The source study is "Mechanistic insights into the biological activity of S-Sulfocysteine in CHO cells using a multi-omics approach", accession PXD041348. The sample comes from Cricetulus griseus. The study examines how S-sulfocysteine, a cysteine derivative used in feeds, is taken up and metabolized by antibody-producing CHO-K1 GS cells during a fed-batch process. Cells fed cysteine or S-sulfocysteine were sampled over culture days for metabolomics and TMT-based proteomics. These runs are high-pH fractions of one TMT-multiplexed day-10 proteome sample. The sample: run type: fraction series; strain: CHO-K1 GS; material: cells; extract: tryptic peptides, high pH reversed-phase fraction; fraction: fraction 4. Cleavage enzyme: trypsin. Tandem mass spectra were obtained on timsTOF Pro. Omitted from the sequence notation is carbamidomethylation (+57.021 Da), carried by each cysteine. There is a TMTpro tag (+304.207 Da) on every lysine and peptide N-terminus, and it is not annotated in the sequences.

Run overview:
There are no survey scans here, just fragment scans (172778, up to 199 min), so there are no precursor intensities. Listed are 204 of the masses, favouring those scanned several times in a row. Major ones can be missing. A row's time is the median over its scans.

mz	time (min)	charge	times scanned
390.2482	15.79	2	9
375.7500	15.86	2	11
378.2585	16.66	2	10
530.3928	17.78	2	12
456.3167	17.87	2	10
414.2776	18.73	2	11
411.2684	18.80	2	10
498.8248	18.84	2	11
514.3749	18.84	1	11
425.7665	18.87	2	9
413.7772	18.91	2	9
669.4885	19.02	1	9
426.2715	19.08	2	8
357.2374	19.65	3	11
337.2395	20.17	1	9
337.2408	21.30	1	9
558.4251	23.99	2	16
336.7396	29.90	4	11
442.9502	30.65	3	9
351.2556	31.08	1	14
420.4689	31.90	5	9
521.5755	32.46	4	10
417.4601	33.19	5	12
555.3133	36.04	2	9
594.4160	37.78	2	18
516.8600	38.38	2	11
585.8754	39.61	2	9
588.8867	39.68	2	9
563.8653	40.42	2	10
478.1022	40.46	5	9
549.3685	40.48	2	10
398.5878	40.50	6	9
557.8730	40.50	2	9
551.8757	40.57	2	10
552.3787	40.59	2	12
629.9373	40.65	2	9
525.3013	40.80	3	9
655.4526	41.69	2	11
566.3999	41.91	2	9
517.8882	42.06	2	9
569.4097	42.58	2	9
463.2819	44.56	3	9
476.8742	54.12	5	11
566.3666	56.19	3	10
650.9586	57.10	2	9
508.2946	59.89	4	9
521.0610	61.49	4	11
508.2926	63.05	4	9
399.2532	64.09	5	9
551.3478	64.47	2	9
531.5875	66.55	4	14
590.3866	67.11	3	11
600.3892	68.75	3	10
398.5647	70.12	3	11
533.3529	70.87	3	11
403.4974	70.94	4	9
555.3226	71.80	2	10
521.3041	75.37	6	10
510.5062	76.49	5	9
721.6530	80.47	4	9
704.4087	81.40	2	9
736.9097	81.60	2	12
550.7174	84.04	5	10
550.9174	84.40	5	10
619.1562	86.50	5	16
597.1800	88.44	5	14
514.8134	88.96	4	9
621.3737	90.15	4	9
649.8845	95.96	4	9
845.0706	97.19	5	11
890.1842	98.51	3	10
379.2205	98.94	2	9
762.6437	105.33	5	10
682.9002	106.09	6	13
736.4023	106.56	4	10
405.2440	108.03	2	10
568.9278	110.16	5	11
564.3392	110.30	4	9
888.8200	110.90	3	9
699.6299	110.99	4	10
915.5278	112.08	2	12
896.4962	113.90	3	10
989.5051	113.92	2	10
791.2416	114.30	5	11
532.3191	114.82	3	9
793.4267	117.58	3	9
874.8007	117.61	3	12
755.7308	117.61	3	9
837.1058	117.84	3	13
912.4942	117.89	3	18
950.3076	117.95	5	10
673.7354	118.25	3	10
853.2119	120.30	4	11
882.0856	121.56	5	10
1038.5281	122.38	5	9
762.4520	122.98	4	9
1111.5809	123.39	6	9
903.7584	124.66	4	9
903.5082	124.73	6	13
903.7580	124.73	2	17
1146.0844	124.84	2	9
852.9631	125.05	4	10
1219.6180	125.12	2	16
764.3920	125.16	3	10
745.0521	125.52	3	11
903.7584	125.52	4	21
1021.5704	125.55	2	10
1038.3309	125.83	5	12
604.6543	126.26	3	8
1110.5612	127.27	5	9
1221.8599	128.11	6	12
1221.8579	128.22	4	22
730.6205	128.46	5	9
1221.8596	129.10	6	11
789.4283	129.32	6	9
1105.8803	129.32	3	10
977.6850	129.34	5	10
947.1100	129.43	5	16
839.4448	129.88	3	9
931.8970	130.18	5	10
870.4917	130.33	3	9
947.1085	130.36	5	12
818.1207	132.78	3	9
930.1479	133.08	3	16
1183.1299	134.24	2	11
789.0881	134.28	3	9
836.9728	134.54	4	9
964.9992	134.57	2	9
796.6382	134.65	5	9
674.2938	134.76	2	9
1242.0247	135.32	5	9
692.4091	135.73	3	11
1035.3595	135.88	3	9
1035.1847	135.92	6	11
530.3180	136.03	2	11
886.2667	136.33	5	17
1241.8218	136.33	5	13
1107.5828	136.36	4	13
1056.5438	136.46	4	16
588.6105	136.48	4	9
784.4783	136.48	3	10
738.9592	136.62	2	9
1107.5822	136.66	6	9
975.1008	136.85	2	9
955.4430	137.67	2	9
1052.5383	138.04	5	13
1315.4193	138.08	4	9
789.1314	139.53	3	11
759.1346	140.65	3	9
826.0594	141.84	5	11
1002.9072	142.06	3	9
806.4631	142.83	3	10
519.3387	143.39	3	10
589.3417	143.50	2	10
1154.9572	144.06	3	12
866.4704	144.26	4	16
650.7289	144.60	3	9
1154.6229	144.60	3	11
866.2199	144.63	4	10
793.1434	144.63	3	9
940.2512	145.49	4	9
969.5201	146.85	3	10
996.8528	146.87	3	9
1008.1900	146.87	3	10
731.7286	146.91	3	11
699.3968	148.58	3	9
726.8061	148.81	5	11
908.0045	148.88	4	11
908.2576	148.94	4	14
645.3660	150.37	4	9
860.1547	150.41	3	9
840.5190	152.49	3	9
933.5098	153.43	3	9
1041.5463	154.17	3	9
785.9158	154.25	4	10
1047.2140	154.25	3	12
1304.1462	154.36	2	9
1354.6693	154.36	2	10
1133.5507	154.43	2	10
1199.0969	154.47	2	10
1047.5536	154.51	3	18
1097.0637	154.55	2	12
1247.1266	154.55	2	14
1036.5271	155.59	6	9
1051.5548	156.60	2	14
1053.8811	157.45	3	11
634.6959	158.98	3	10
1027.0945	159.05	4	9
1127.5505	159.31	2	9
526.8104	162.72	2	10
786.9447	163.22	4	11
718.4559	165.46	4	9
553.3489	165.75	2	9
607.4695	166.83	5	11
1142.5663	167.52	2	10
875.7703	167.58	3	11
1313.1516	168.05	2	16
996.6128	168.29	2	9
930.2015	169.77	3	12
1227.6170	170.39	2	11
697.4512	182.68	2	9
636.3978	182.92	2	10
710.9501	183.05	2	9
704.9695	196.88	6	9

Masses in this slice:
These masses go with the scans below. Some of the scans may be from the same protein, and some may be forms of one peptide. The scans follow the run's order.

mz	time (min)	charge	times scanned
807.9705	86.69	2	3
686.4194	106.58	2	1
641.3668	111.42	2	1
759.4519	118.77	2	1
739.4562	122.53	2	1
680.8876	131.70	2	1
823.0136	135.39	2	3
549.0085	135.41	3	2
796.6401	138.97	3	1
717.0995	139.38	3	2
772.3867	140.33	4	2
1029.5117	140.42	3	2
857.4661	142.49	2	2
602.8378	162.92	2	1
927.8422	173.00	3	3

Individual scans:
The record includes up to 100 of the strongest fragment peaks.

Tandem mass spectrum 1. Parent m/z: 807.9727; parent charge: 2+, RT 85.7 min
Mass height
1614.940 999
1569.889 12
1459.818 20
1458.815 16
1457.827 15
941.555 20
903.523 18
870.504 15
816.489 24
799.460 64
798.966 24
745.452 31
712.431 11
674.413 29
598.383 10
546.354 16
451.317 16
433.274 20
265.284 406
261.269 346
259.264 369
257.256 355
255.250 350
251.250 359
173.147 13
Peak labels:
- 451.317: y1 +K
- 598.383: y2 +F
- 712.431: y3 +N
- 799.460: y4 +S
- 870.504: y5 +A
- 941.555: y6 +A
- 433.274: b1 +Q
- 546.354: b2 +L
- 674.413: b3 +Q
- 745.452: b4 +A
- 816.489: b5 +A
- 903.523: b6 +S
- 798.966: parent-H2O++
- 1614.940: parent
Possible peptides:
1. QLQAASNFK [90%]
From: Casein kinase II subunit beta (Csnk2b, G3HZG2)

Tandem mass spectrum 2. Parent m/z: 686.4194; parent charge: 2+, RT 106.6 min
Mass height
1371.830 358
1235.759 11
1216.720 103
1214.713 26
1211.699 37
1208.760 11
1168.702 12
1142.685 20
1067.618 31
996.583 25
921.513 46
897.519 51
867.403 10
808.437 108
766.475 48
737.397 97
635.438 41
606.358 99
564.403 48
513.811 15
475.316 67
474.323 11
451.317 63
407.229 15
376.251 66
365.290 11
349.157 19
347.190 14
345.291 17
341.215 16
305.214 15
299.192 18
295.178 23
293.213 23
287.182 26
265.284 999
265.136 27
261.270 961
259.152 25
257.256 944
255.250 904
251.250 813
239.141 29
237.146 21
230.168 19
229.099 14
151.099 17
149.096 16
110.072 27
Peak labels:
- 451.317: y1 +K
- 564.403: y2 +I
- 635.438: y3 +A
- 766.475: y4 +M
- 897.519: y5 +M
- 996.583: y6 +V
- 376.251: b1 +A
- 475.316: b2 +V
- 606.358: b3 +M
- 737.397: b4 +M
- 808.437: b5 +A
- 921.513: b6 +I
- 1371.830: parent
- 305.214: intact tag
Possible peptides:
1. AVMMAIK [90%]
From: Isoleucine--tRNA ligase, cytoplasmic (Iars1, G3HP24)

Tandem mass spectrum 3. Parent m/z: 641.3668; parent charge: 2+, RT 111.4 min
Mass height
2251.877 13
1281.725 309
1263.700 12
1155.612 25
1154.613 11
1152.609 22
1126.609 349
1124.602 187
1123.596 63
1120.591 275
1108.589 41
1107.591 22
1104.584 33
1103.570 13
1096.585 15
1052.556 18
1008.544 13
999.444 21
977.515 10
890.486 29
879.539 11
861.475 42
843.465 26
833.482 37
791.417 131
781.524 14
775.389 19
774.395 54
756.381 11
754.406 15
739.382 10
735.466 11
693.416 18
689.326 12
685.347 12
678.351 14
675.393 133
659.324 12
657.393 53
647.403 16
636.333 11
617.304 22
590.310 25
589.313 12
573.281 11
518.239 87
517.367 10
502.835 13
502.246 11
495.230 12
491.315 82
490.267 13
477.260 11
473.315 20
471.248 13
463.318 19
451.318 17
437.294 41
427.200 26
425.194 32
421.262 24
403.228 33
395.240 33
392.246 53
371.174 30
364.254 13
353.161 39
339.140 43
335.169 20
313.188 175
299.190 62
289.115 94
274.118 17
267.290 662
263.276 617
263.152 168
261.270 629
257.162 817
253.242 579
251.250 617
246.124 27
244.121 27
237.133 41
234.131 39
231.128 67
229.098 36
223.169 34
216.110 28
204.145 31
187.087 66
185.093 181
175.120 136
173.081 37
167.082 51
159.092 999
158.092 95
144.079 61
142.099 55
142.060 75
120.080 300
Peak labels:
- 175.120: y1 +R
- 791.417: y6
- 890.486: y7 +V
- 392.246: b1 +S
- 491.315: b2 +V
- 675.393: b4 +PS
- 861.475: b5 +W
- 1008.544: b6 +F
- 158.092: y1-NH3
- 257.162: y2-NH3
- 590.310: y4-NH3
- 774.395: y6-NH3
- 657.393: b4-H2O
- 843.465: b5-H2O
- 364.254: a1
- 463.318: a2
- 647.403: a4
- 833.482: a5
- 1281.725: parent
- 518.239: int PSWF
- 617.304: int PSWFV
- 120.080: imm F
- 159.092: imm W
Possible peptides:
1. SVPSWFVR [99%]
From: Isoleucine--tRNA ligase, cytoplasmic (Iars1, G3HP24)

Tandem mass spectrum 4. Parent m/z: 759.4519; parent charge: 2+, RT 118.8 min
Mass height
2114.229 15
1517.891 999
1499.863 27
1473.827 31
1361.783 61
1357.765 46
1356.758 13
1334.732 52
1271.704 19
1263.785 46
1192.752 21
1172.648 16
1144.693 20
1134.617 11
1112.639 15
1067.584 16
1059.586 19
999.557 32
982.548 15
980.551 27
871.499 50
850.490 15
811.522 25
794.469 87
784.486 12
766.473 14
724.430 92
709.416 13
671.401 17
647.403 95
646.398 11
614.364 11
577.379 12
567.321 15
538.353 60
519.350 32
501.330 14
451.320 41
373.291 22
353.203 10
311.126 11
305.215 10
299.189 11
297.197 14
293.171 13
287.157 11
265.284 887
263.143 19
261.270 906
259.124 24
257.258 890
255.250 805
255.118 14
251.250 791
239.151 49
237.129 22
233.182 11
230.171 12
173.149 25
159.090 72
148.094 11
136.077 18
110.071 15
Peak labels:
- 451.320: y1 +K
- 538.353: y2 +S
- 724.430: y3 +W
- 871.499: y4 +F
- 999.557: y5 +Q
- 1112.639: y6 +L
- 519.350: b2 +TL
- 647.403: b3 +Q
- 794.469: b4 +F
- 980.551: b5 +W
- 1067.584: b6 +S
- 501.330: b2-H2O
- 766.473: a4
- 1517.891: parent
- 159.090: imm W
- 305.215: intact tag
Possible peptides:
1. TLQFWSK [90%]
From: Isoleucine--tRNA ligase, cytoplasmic (Iars1, G3HP24)

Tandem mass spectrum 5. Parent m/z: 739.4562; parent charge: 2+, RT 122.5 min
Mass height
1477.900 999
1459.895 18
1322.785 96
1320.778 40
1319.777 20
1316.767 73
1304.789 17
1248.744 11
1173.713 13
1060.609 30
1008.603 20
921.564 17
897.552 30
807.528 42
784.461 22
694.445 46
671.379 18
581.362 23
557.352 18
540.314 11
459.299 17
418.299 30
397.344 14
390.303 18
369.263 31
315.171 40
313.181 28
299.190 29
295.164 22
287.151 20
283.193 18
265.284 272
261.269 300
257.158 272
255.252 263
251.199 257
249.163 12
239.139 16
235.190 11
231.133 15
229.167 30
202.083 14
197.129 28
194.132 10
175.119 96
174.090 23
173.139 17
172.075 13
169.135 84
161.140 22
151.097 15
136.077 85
Peak labels:
- 175.119: y1 +R
- 671.379: y6
- 784.461: y7 +I
- 897.552: y8 +L
- 1060.609: y9 +Y
- 418.299: b1 +L
- 581.362: b2 +Y
- 694.445: b3 +L
- 807.528: b4 +I
- 921.564: b5 +N
- 1008.603: b6 +S
- 257.158: y2-NH3
- 540.314: y5-NH3
- 390.303: a1
- 1477.900: parent
- 136.077: imm Y
Possible peptides:
1. LYLINSPVVR [99%]
From: Isoleucine--tRNA ligase, cytoplasmic (Iars1, G3HP24)

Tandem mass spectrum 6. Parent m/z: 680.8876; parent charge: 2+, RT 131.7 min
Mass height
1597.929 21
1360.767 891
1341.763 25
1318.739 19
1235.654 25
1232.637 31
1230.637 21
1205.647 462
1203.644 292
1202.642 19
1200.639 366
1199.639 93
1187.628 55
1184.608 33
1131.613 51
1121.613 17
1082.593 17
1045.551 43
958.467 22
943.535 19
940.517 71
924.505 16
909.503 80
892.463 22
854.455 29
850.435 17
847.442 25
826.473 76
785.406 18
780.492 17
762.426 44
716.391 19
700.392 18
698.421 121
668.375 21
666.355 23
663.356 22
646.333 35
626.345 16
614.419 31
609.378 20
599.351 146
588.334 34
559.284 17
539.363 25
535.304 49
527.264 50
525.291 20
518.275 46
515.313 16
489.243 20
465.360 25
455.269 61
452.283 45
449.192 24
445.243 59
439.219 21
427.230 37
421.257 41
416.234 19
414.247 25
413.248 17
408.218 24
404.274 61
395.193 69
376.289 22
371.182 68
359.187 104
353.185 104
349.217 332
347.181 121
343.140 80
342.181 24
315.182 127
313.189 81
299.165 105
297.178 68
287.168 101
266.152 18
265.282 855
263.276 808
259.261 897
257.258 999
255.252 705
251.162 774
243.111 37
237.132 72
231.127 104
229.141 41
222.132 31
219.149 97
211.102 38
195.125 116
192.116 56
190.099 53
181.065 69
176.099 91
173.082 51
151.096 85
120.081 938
Peak labels:
- 421.257: y3 +VFR
- 535.304: y4 +N
- 663.356: y5 +Q
- 762.426: y6 +V
- 909.503: y7 +F
- 452.283: b1 +F
- 599.351: b2 +F
- 698.421: b3 +V
- 826.473: b4 +Q
- 940.517: b5 +N
- 518.275: y4-NH3
- 646.333: y5-NH3
- 892.463: y7-NH3
- 1360.767: parent
- 120.081: imm F
Possible peptides:
1. FFVQNVFR [90%]
From: Isoleucine--tRNA ligase, cytoplasmic (Iars1, G3HP24)

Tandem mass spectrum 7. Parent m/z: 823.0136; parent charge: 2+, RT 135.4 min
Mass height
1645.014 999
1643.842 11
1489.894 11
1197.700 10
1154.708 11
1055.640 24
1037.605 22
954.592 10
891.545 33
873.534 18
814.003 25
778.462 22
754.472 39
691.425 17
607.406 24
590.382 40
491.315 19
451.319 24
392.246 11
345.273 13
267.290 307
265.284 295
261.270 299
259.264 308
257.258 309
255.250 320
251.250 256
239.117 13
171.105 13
Peak labels:
- 451.319: y1 +K
- 607.406: y3 +GV
- 754.472: y4 +F
- 954.592: y6 +SI
- 1055.640: y7 +T
- 1154.708: y8 +V
- 392.246: b1 +S
- 491.315: b2 +V
- 590.382: b3 +V
- 691.425: b4 +T
- 778.462: b5 +S
- 891.545: b6 +I
- 873.534: b6-H2O
- 814.003: parent-H2O++
- 1645.014: parent
Possible peptides:
1. SVVTSIFGVK [90%]
From: Isoleucine--tRNA ligase, cytoplasmic (Iars1, G3HP24)

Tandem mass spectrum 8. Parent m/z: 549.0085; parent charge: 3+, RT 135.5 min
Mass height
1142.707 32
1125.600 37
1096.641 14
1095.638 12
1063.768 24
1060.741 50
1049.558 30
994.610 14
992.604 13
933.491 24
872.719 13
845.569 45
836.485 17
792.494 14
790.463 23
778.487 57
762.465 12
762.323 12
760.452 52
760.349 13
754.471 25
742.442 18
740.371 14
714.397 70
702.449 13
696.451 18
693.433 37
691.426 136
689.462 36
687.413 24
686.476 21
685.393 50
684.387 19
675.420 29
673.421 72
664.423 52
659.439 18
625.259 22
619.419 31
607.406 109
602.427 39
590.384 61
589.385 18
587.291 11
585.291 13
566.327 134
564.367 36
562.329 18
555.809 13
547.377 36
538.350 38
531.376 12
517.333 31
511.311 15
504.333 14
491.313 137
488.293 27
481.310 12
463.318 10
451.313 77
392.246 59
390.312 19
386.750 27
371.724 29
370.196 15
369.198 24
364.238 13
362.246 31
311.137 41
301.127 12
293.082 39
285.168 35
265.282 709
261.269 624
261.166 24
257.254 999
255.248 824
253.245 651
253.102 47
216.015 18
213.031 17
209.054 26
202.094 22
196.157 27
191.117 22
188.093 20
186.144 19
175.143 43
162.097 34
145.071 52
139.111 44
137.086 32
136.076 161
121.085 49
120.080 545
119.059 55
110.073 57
The same neutral mass as scan 7, at another charge and at about the same time. Recurring here: that scan's b1, b2, b3, b4, y1, y3 and y4.
Peak labels:
- 451.313: y1 +K
- 607.406: y3 +GV
- 754.471: y4 +F
- 392.246: b1 +S
- 491.313: b2 +V
- 590.384: b3 +V
- 691.426: b4 +T
- 1095.638: b8
- 673.421: b4-H2O
- 760.452: b5-H2O
- 463.318: a2
- 120.080: imm F
- 121.085: imm F iso1
- 1096.641: b8 iso1
Possible peptides:
1. SVVTSIFGVK [99%]
From: Isoleucine--tRNA ligase, cytoplasmic (Iars1, G3HP24)

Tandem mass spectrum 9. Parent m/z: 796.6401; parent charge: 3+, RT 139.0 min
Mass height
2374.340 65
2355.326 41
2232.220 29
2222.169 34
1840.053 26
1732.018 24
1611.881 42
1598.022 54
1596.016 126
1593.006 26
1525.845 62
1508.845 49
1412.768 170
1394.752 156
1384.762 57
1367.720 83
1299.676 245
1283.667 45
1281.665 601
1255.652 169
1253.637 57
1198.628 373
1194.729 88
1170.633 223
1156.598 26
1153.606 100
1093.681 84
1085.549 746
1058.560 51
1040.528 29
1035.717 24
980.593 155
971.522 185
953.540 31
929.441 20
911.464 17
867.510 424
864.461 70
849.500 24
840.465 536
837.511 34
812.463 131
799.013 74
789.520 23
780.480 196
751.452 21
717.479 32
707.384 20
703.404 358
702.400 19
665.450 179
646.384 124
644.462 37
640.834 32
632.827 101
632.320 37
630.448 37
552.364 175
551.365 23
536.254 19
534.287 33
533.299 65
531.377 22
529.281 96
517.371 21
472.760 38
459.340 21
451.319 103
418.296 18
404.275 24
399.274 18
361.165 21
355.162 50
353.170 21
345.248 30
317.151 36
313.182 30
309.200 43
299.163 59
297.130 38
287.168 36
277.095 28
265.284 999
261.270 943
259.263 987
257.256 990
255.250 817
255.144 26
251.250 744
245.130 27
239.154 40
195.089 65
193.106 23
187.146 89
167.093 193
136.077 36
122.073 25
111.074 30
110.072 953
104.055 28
Peak labels: nothing assigned
Possible peptides: unknown

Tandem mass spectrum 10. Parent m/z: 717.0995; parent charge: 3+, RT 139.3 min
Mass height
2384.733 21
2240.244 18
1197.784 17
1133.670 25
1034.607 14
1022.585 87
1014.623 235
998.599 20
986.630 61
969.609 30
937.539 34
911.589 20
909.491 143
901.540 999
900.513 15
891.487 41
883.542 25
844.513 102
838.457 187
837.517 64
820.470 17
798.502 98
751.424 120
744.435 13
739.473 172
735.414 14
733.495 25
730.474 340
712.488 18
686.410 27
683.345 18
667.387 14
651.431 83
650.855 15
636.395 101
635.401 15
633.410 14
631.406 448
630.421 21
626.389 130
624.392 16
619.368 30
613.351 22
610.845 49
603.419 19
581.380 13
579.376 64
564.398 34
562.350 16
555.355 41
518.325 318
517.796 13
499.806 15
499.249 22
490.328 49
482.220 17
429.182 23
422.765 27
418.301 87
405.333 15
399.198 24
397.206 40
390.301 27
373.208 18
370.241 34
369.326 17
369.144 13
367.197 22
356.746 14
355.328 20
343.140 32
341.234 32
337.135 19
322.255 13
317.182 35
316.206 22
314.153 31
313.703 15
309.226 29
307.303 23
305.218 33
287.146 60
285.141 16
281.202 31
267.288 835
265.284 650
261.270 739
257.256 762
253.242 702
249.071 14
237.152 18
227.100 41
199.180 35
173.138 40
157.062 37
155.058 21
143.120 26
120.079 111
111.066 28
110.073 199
Peak labels:
- 579.376: y2 +QK
- 636.395: y3 +G
- 751.424: y4 +D
- 838.457: y5 +S
- 909.491: y6 +A
- 1022.585: y7 +L
- 518.325: b2 +NV
- 631.406: b3 +I
- 730.474: b4 +V
- 844.513: b5 +N
- 901.540: b6 +G
- 1014.623: b7 +L
- 562.350: y2-NH3
- 619.368: y3-NH3
- 891.487: y6-H2O
- 490.328: a2
- 603.419: a3
- 986.630: a7
Possible peptides:
1. NVIVNGLILASDGQK [99%]
From: Isoleucine--tRNA ligase, cytoplasmic (Iars1, G3HP24)

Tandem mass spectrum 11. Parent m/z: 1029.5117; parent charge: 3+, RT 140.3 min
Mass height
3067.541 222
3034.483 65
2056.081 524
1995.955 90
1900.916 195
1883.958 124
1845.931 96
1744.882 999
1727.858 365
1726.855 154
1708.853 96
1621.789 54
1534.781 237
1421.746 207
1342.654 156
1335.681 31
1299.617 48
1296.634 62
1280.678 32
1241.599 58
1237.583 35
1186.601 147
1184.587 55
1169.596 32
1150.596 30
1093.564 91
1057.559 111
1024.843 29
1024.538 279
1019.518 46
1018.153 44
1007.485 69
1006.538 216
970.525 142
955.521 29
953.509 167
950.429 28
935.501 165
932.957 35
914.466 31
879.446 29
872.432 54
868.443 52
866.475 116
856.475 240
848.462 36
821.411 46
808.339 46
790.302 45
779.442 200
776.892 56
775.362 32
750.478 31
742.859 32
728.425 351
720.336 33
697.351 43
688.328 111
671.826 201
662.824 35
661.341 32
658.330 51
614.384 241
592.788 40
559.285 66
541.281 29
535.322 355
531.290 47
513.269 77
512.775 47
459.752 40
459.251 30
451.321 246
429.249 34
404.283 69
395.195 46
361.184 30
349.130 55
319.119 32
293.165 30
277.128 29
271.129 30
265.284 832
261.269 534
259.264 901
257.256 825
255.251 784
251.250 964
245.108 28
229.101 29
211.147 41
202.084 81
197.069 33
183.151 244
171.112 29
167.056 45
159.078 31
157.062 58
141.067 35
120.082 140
Peak labels:
- 451.321: y1 +K
- 614.384: y2 +Y
- 728.425: y3 +N
- 856.475: y4 +Q
- 970.525: y5 +N
- 1057.559: y6 +S
- 1186.601: y7 +E
- 1744.882: y12
- 1845.931: y13 +T
- 404.283: b1 +V
- 535.322: b2 +M
- 779.442: b4 +PF
- 866.475: b5 +S
- 953.509: b6 +S
- 1024.538: b7 +A
- 1184.587: b8 +C
- 1241.599: b9 +G
- 1342.654: b10 +T
- 1900.916: b15
- 658.330: y8-H2O++
- 1726.855: y12-H2O
- 1727.858: y12-NH3
- 914.466: y13-H2O++
- 848.462: b5-H2O
- 935.501: b6-H2O
- 1006.538: b7-H2O
- 1534.781: b12-H2O
- 1621.789: b13-H2O
- 559.285: int PLSNF
- 688.328: int PLSNFE
- 120.082: imm F
Possible peptides:
1. VMPFSSACGTPLSNFESNQNYK [99%]
From: Isoleucine--tRNA ligase, cytoplasmic (Iars1, G3HP24)

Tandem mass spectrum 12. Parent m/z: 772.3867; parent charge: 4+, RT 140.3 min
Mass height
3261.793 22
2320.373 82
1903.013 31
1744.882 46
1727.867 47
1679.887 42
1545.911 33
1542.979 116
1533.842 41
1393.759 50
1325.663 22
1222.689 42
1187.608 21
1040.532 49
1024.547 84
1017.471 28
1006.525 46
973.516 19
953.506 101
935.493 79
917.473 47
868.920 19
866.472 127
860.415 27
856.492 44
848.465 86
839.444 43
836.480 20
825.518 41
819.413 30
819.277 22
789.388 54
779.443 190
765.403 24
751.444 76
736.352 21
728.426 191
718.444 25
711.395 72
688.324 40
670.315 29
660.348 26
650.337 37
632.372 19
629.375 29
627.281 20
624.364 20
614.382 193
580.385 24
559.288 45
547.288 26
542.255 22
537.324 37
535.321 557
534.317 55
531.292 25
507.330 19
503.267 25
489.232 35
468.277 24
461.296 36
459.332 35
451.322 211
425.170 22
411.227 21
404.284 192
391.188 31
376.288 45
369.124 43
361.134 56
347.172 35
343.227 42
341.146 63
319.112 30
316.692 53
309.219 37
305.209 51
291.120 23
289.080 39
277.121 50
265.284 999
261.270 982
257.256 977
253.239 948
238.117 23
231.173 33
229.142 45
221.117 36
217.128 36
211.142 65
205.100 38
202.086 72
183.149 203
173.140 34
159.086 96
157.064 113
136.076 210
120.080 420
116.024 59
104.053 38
The same neutral mass as scan 11, at another charge and at about the same time. The peaks in common include that scan's b5, b6, b7, y1, y2, y3, y4 and y12.
Peak labels:
- 451.322: y1 +K
- 614.382: y2 +Y
- 728.426: y3 +N
- 856.492: y4 +Q
- 1744.882: y12
- 404.284: b1 +V
- 535.321: b2 +M
- 632.372: b3 +P
- 779.443: b4 +F
- 866.472: b5 +S
- 953.506: b6 +S
- 1024.547: b7 +A
- 711.395: y3-NH3
- 839.444: y4-NH3
- 1040.532: y6-NH3
- 1727.867: y12-NH3
- 848.465: b5-H2O
- 935.493: b6-H2O
- 1006.525: b7-H2O
- 376.288: a1
- 507.330: a2
- 751.444: a4
- 559.288: int PLSNF
- 104.053: imm M
- 120.080: imm F
- 136.076: imm Y
Possible peptides:
1. VMPFSSACGTPLSNFESNQNYK [99%]
From: Isoleucine--tRNA ligase, cytoplasmic (Iars1, G3HP24)

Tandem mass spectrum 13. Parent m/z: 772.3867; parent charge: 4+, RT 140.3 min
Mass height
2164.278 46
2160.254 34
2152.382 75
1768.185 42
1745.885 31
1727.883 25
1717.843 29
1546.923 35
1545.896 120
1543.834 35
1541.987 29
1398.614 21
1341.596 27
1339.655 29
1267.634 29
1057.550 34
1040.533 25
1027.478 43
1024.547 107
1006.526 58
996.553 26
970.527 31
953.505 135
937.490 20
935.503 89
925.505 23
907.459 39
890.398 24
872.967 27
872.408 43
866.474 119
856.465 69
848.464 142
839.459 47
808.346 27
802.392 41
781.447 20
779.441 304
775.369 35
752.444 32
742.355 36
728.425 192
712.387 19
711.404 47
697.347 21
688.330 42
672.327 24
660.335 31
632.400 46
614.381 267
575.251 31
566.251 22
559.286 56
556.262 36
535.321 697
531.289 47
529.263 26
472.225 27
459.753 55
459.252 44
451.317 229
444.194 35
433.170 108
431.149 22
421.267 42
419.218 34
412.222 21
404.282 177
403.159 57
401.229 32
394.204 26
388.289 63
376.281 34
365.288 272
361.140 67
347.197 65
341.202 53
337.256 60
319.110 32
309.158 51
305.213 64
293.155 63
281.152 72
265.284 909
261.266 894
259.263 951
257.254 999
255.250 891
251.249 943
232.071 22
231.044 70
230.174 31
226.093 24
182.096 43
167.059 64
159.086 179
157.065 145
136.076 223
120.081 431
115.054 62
The same precursor as scan 12 and at about the same time. The peaks in common include that scan's b2, b4, b5, b6, b7, y1, y2 and y3.
Peak labels:
- 451.317: y1 +K
- 614.381: y2 +Y
- 728.425: y3 +N
- 970.527: y5 +NQ
- 1057.550: y6 +S
- 404.282: b1 +V
- 535.321: b2 +M
- 779.441: b4 +PF
- 866.474: b5 +S
- 953.505: b6 +S
- 1024.547: b7 +A
- 711.404: y3-NH3
- 839.459: y4-NH3
- 1040.533: y6-NH3
- 848.464: b5-H2O
- 935.503: b6-H2O
- 1006.526: b7-H2O
- 925.505: a6
- 996.553: a7
- 559.286: int PLSNF
- 688.330: int PLSNFE
- 120.081: imm F
- 136.076: imm Y
- 305.213: intact tag
Possible peptides:
1. VMPFSSACGTPLSNFESNQNYK [99%]
From: Isoleucine--tRNA ligase, cytoplasmic (Iars1, G3HP24)

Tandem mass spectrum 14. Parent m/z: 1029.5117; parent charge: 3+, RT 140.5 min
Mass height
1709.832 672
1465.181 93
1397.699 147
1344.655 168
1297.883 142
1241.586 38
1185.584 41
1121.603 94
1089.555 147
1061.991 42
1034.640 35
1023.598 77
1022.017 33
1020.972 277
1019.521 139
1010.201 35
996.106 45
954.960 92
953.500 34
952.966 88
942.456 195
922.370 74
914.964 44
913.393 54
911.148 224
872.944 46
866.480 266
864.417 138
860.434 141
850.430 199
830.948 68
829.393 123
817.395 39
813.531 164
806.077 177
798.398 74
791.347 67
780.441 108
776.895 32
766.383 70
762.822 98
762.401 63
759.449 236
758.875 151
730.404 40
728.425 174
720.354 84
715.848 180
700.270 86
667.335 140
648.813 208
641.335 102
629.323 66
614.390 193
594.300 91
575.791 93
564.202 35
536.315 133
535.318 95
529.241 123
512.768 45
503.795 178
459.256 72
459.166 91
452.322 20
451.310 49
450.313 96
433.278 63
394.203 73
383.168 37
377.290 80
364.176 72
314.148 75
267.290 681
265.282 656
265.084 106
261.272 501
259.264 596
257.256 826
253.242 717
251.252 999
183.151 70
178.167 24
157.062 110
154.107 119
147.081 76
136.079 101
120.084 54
The same precursor as scan 11 and at about the same time. The peaks in common include that scan's b2, b5, b6, b9, y2 and y3.
Peak labels:
- 614.390: y2 +YK
- 728.425: y3 +N
- 667.335: y8++
- 872.944: y12++
- 535.318: b2 +VM
- 866.480: b5 +PFS
- 953.500: b6 +S
- 1241.586: b9 +ACG
- 715.848: y9-NH3++
- 758.875: y10-H2O++
- 864.417: y12-NH3++
- 914.964: y13-NH3++
Possible peptides:
1. VMPFSSACGTPLSNFESNQNYK [90%]
From: Isoleucine--tRNA ligase, cytoplasmic (Iars1, G3HP24)

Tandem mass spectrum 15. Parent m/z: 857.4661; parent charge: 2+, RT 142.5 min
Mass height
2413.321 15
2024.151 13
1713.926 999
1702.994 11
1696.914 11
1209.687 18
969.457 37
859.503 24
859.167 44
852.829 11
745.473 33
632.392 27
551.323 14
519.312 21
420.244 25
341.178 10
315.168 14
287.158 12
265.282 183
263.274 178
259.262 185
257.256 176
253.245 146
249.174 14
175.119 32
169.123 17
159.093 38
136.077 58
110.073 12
Peak labels:
- 175.119: y1 +R
- 969.457: y7
- 420.244: b1 +D
- 519.312: b2 +V
- 632.392: b3 +L
- 745.473: b4 +L
- 1713.926: parent
- 136.077: imm Y
- 159.093: imm W
Possible peptides:
1. DVLLPWYNAYR [90%]
From: Isoleucine--tRNA ligase, cytoplasmic (Iars1, G3HP24)

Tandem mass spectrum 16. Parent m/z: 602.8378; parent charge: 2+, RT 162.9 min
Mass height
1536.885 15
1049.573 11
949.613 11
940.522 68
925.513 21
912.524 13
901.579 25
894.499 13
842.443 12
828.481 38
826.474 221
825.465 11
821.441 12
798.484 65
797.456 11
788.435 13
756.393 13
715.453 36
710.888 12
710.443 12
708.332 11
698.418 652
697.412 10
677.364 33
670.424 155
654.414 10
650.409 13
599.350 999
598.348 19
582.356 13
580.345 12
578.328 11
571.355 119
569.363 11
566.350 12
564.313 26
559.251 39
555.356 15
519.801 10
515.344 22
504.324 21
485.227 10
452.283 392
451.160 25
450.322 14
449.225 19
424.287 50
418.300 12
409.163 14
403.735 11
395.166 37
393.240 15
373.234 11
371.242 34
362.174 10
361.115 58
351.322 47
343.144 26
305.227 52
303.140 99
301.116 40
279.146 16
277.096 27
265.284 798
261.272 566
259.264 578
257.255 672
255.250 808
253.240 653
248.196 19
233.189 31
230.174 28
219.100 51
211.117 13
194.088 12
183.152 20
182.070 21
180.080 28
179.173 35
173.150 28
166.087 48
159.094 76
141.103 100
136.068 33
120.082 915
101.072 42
Against scan 6, this peptide measures about 156.10 Da lighter. The peaks in common include that scan's b1, b2, b3, b4 and b5.
Peak labels:
- 166.087: y1 +F
- 452.283: b1 +F
- 599.350: b2 +F
- 698.418: b3 +V
- 826.474: b4 +Q
- 940.522: b5 +N
- 362.174: y3-NH3
- 424.287: a1
- 571.355: a2
- 670.424: a3
- 798.484: a4
- 912.524: a5
- 101.072: imm Q
- 120.082: imm F
Possible peptides:
1. FFVQNVF [95%]
From: Isoleucine--tRNA ligase, cytoplasmic (Iars1, G3HP24)

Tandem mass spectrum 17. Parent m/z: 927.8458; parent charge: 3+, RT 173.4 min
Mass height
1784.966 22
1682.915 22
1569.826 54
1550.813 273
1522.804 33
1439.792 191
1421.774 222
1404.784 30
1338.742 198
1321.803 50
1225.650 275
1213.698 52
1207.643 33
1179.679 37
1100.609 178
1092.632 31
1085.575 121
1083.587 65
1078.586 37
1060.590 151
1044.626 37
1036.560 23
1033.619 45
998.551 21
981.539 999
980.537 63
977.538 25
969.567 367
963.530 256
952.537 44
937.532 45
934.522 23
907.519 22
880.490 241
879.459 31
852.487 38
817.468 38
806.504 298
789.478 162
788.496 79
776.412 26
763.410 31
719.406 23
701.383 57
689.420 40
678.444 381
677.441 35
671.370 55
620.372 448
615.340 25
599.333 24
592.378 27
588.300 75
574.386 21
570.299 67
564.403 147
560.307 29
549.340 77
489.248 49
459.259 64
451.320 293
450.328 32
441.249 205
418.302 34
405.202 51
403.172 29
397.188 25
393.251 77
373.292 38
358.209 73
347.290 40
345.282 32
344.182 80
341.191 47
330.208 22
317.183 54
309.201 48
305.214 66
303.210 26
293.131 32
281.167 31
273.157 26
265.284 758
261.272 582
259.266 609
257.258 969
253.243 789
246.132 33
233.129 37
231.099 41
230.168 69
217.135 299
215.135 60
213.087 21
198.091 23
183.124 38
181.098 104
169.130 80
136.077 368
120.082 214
Peak labels:
- 451.320: y1 +K
- 564.403: y2 +L
- 678.444: y3 +N
- 806.504: y4 +Q
- 969.567: y5 +Y
- 1100.609: y6 +M
- 1213.698: y7 +L
- 418.302: b1 +L
- 549.340: b2 +M
- 620.372: b3 +A
- 880.490: b5 +PY
- 981.539: b6 +T
- 1078.586: b7 +P
- 1225.650: b8 +F
- 1338.742: b9 +L
- 1439.792: b10 +T
- 788.496: y4-H2O
- 789.478: y4-NH3
- 952.537: y5-NH3
- 1083.587: y6-NH3
- 963.530: b6-H2O
- 1060.590: b7-H2O
- 1207.643: b8-H2O
- 1421.774: b10-H2O
- 1550.813: b11-H2O
- 592.378: a3
- 213.087: int TE-H2O
- 231.099: int TE
- 344.182: int LTE
- 358.209: int PFL
- 459.259: int TPFL
- 588.300: int PFLTE
- 701.383: int PFLTEL
- 120.082: imm F
- 136.077: imm Y
- 305.214: intact tag
Possible peptides:
1. LMAPYTPFLTELMYQNLK [99%]
From: Isoleucine--tRNA ligase, cytoplasmic (Iars1, G3HP24)

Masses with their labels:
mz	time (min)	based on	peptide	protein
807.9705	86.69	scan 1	QLQAASNFK	Csnk2b
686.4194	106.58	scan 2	AVMMAIK	Iars1
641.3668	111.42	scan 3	SVPSWFVR	Iars1
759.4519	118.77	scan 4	TLQFWSK	Iars1
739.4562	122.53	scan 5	LYLINSPVVR	Iars1
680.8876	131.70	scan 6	FFVQNVFR	Iars1
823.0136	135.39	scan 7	SVVTSIFGVK	Iars1
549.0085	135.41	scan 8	SVVTSIFGVK	Iars1
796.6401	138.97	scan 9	unassigned	-
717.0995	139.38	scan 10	NVIVNGLILASDGQK	Iars1
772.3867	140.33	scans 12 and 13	VMPFSSACGTPLSNFESNQNYK	Iars1
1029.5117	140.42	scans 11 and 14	VMPFSSACGTPLSNFESNQNYK	Iars1
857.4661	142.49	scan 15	DVLLPWYNAYR	Iars1
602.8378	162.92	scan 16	FFVQNVF	Iars1
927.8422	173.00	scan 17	LMAPYTPFLTELMYQNLK	Iars1

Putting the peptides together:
- Scans 2, 3, 4, 5, 6, 7, 8, 10, 11, 12, 13, 14, 15, 16 and 17: 11 peptides of Isoleucine--tRNA ligase, cytoplasmic (Iars1, G3HP24). These scans cover residues 18-24, 178-199, 411-418, 586-600, 625-634, 651-669, 768-785, 911-917 and 1116-1125 of its 1262 residues.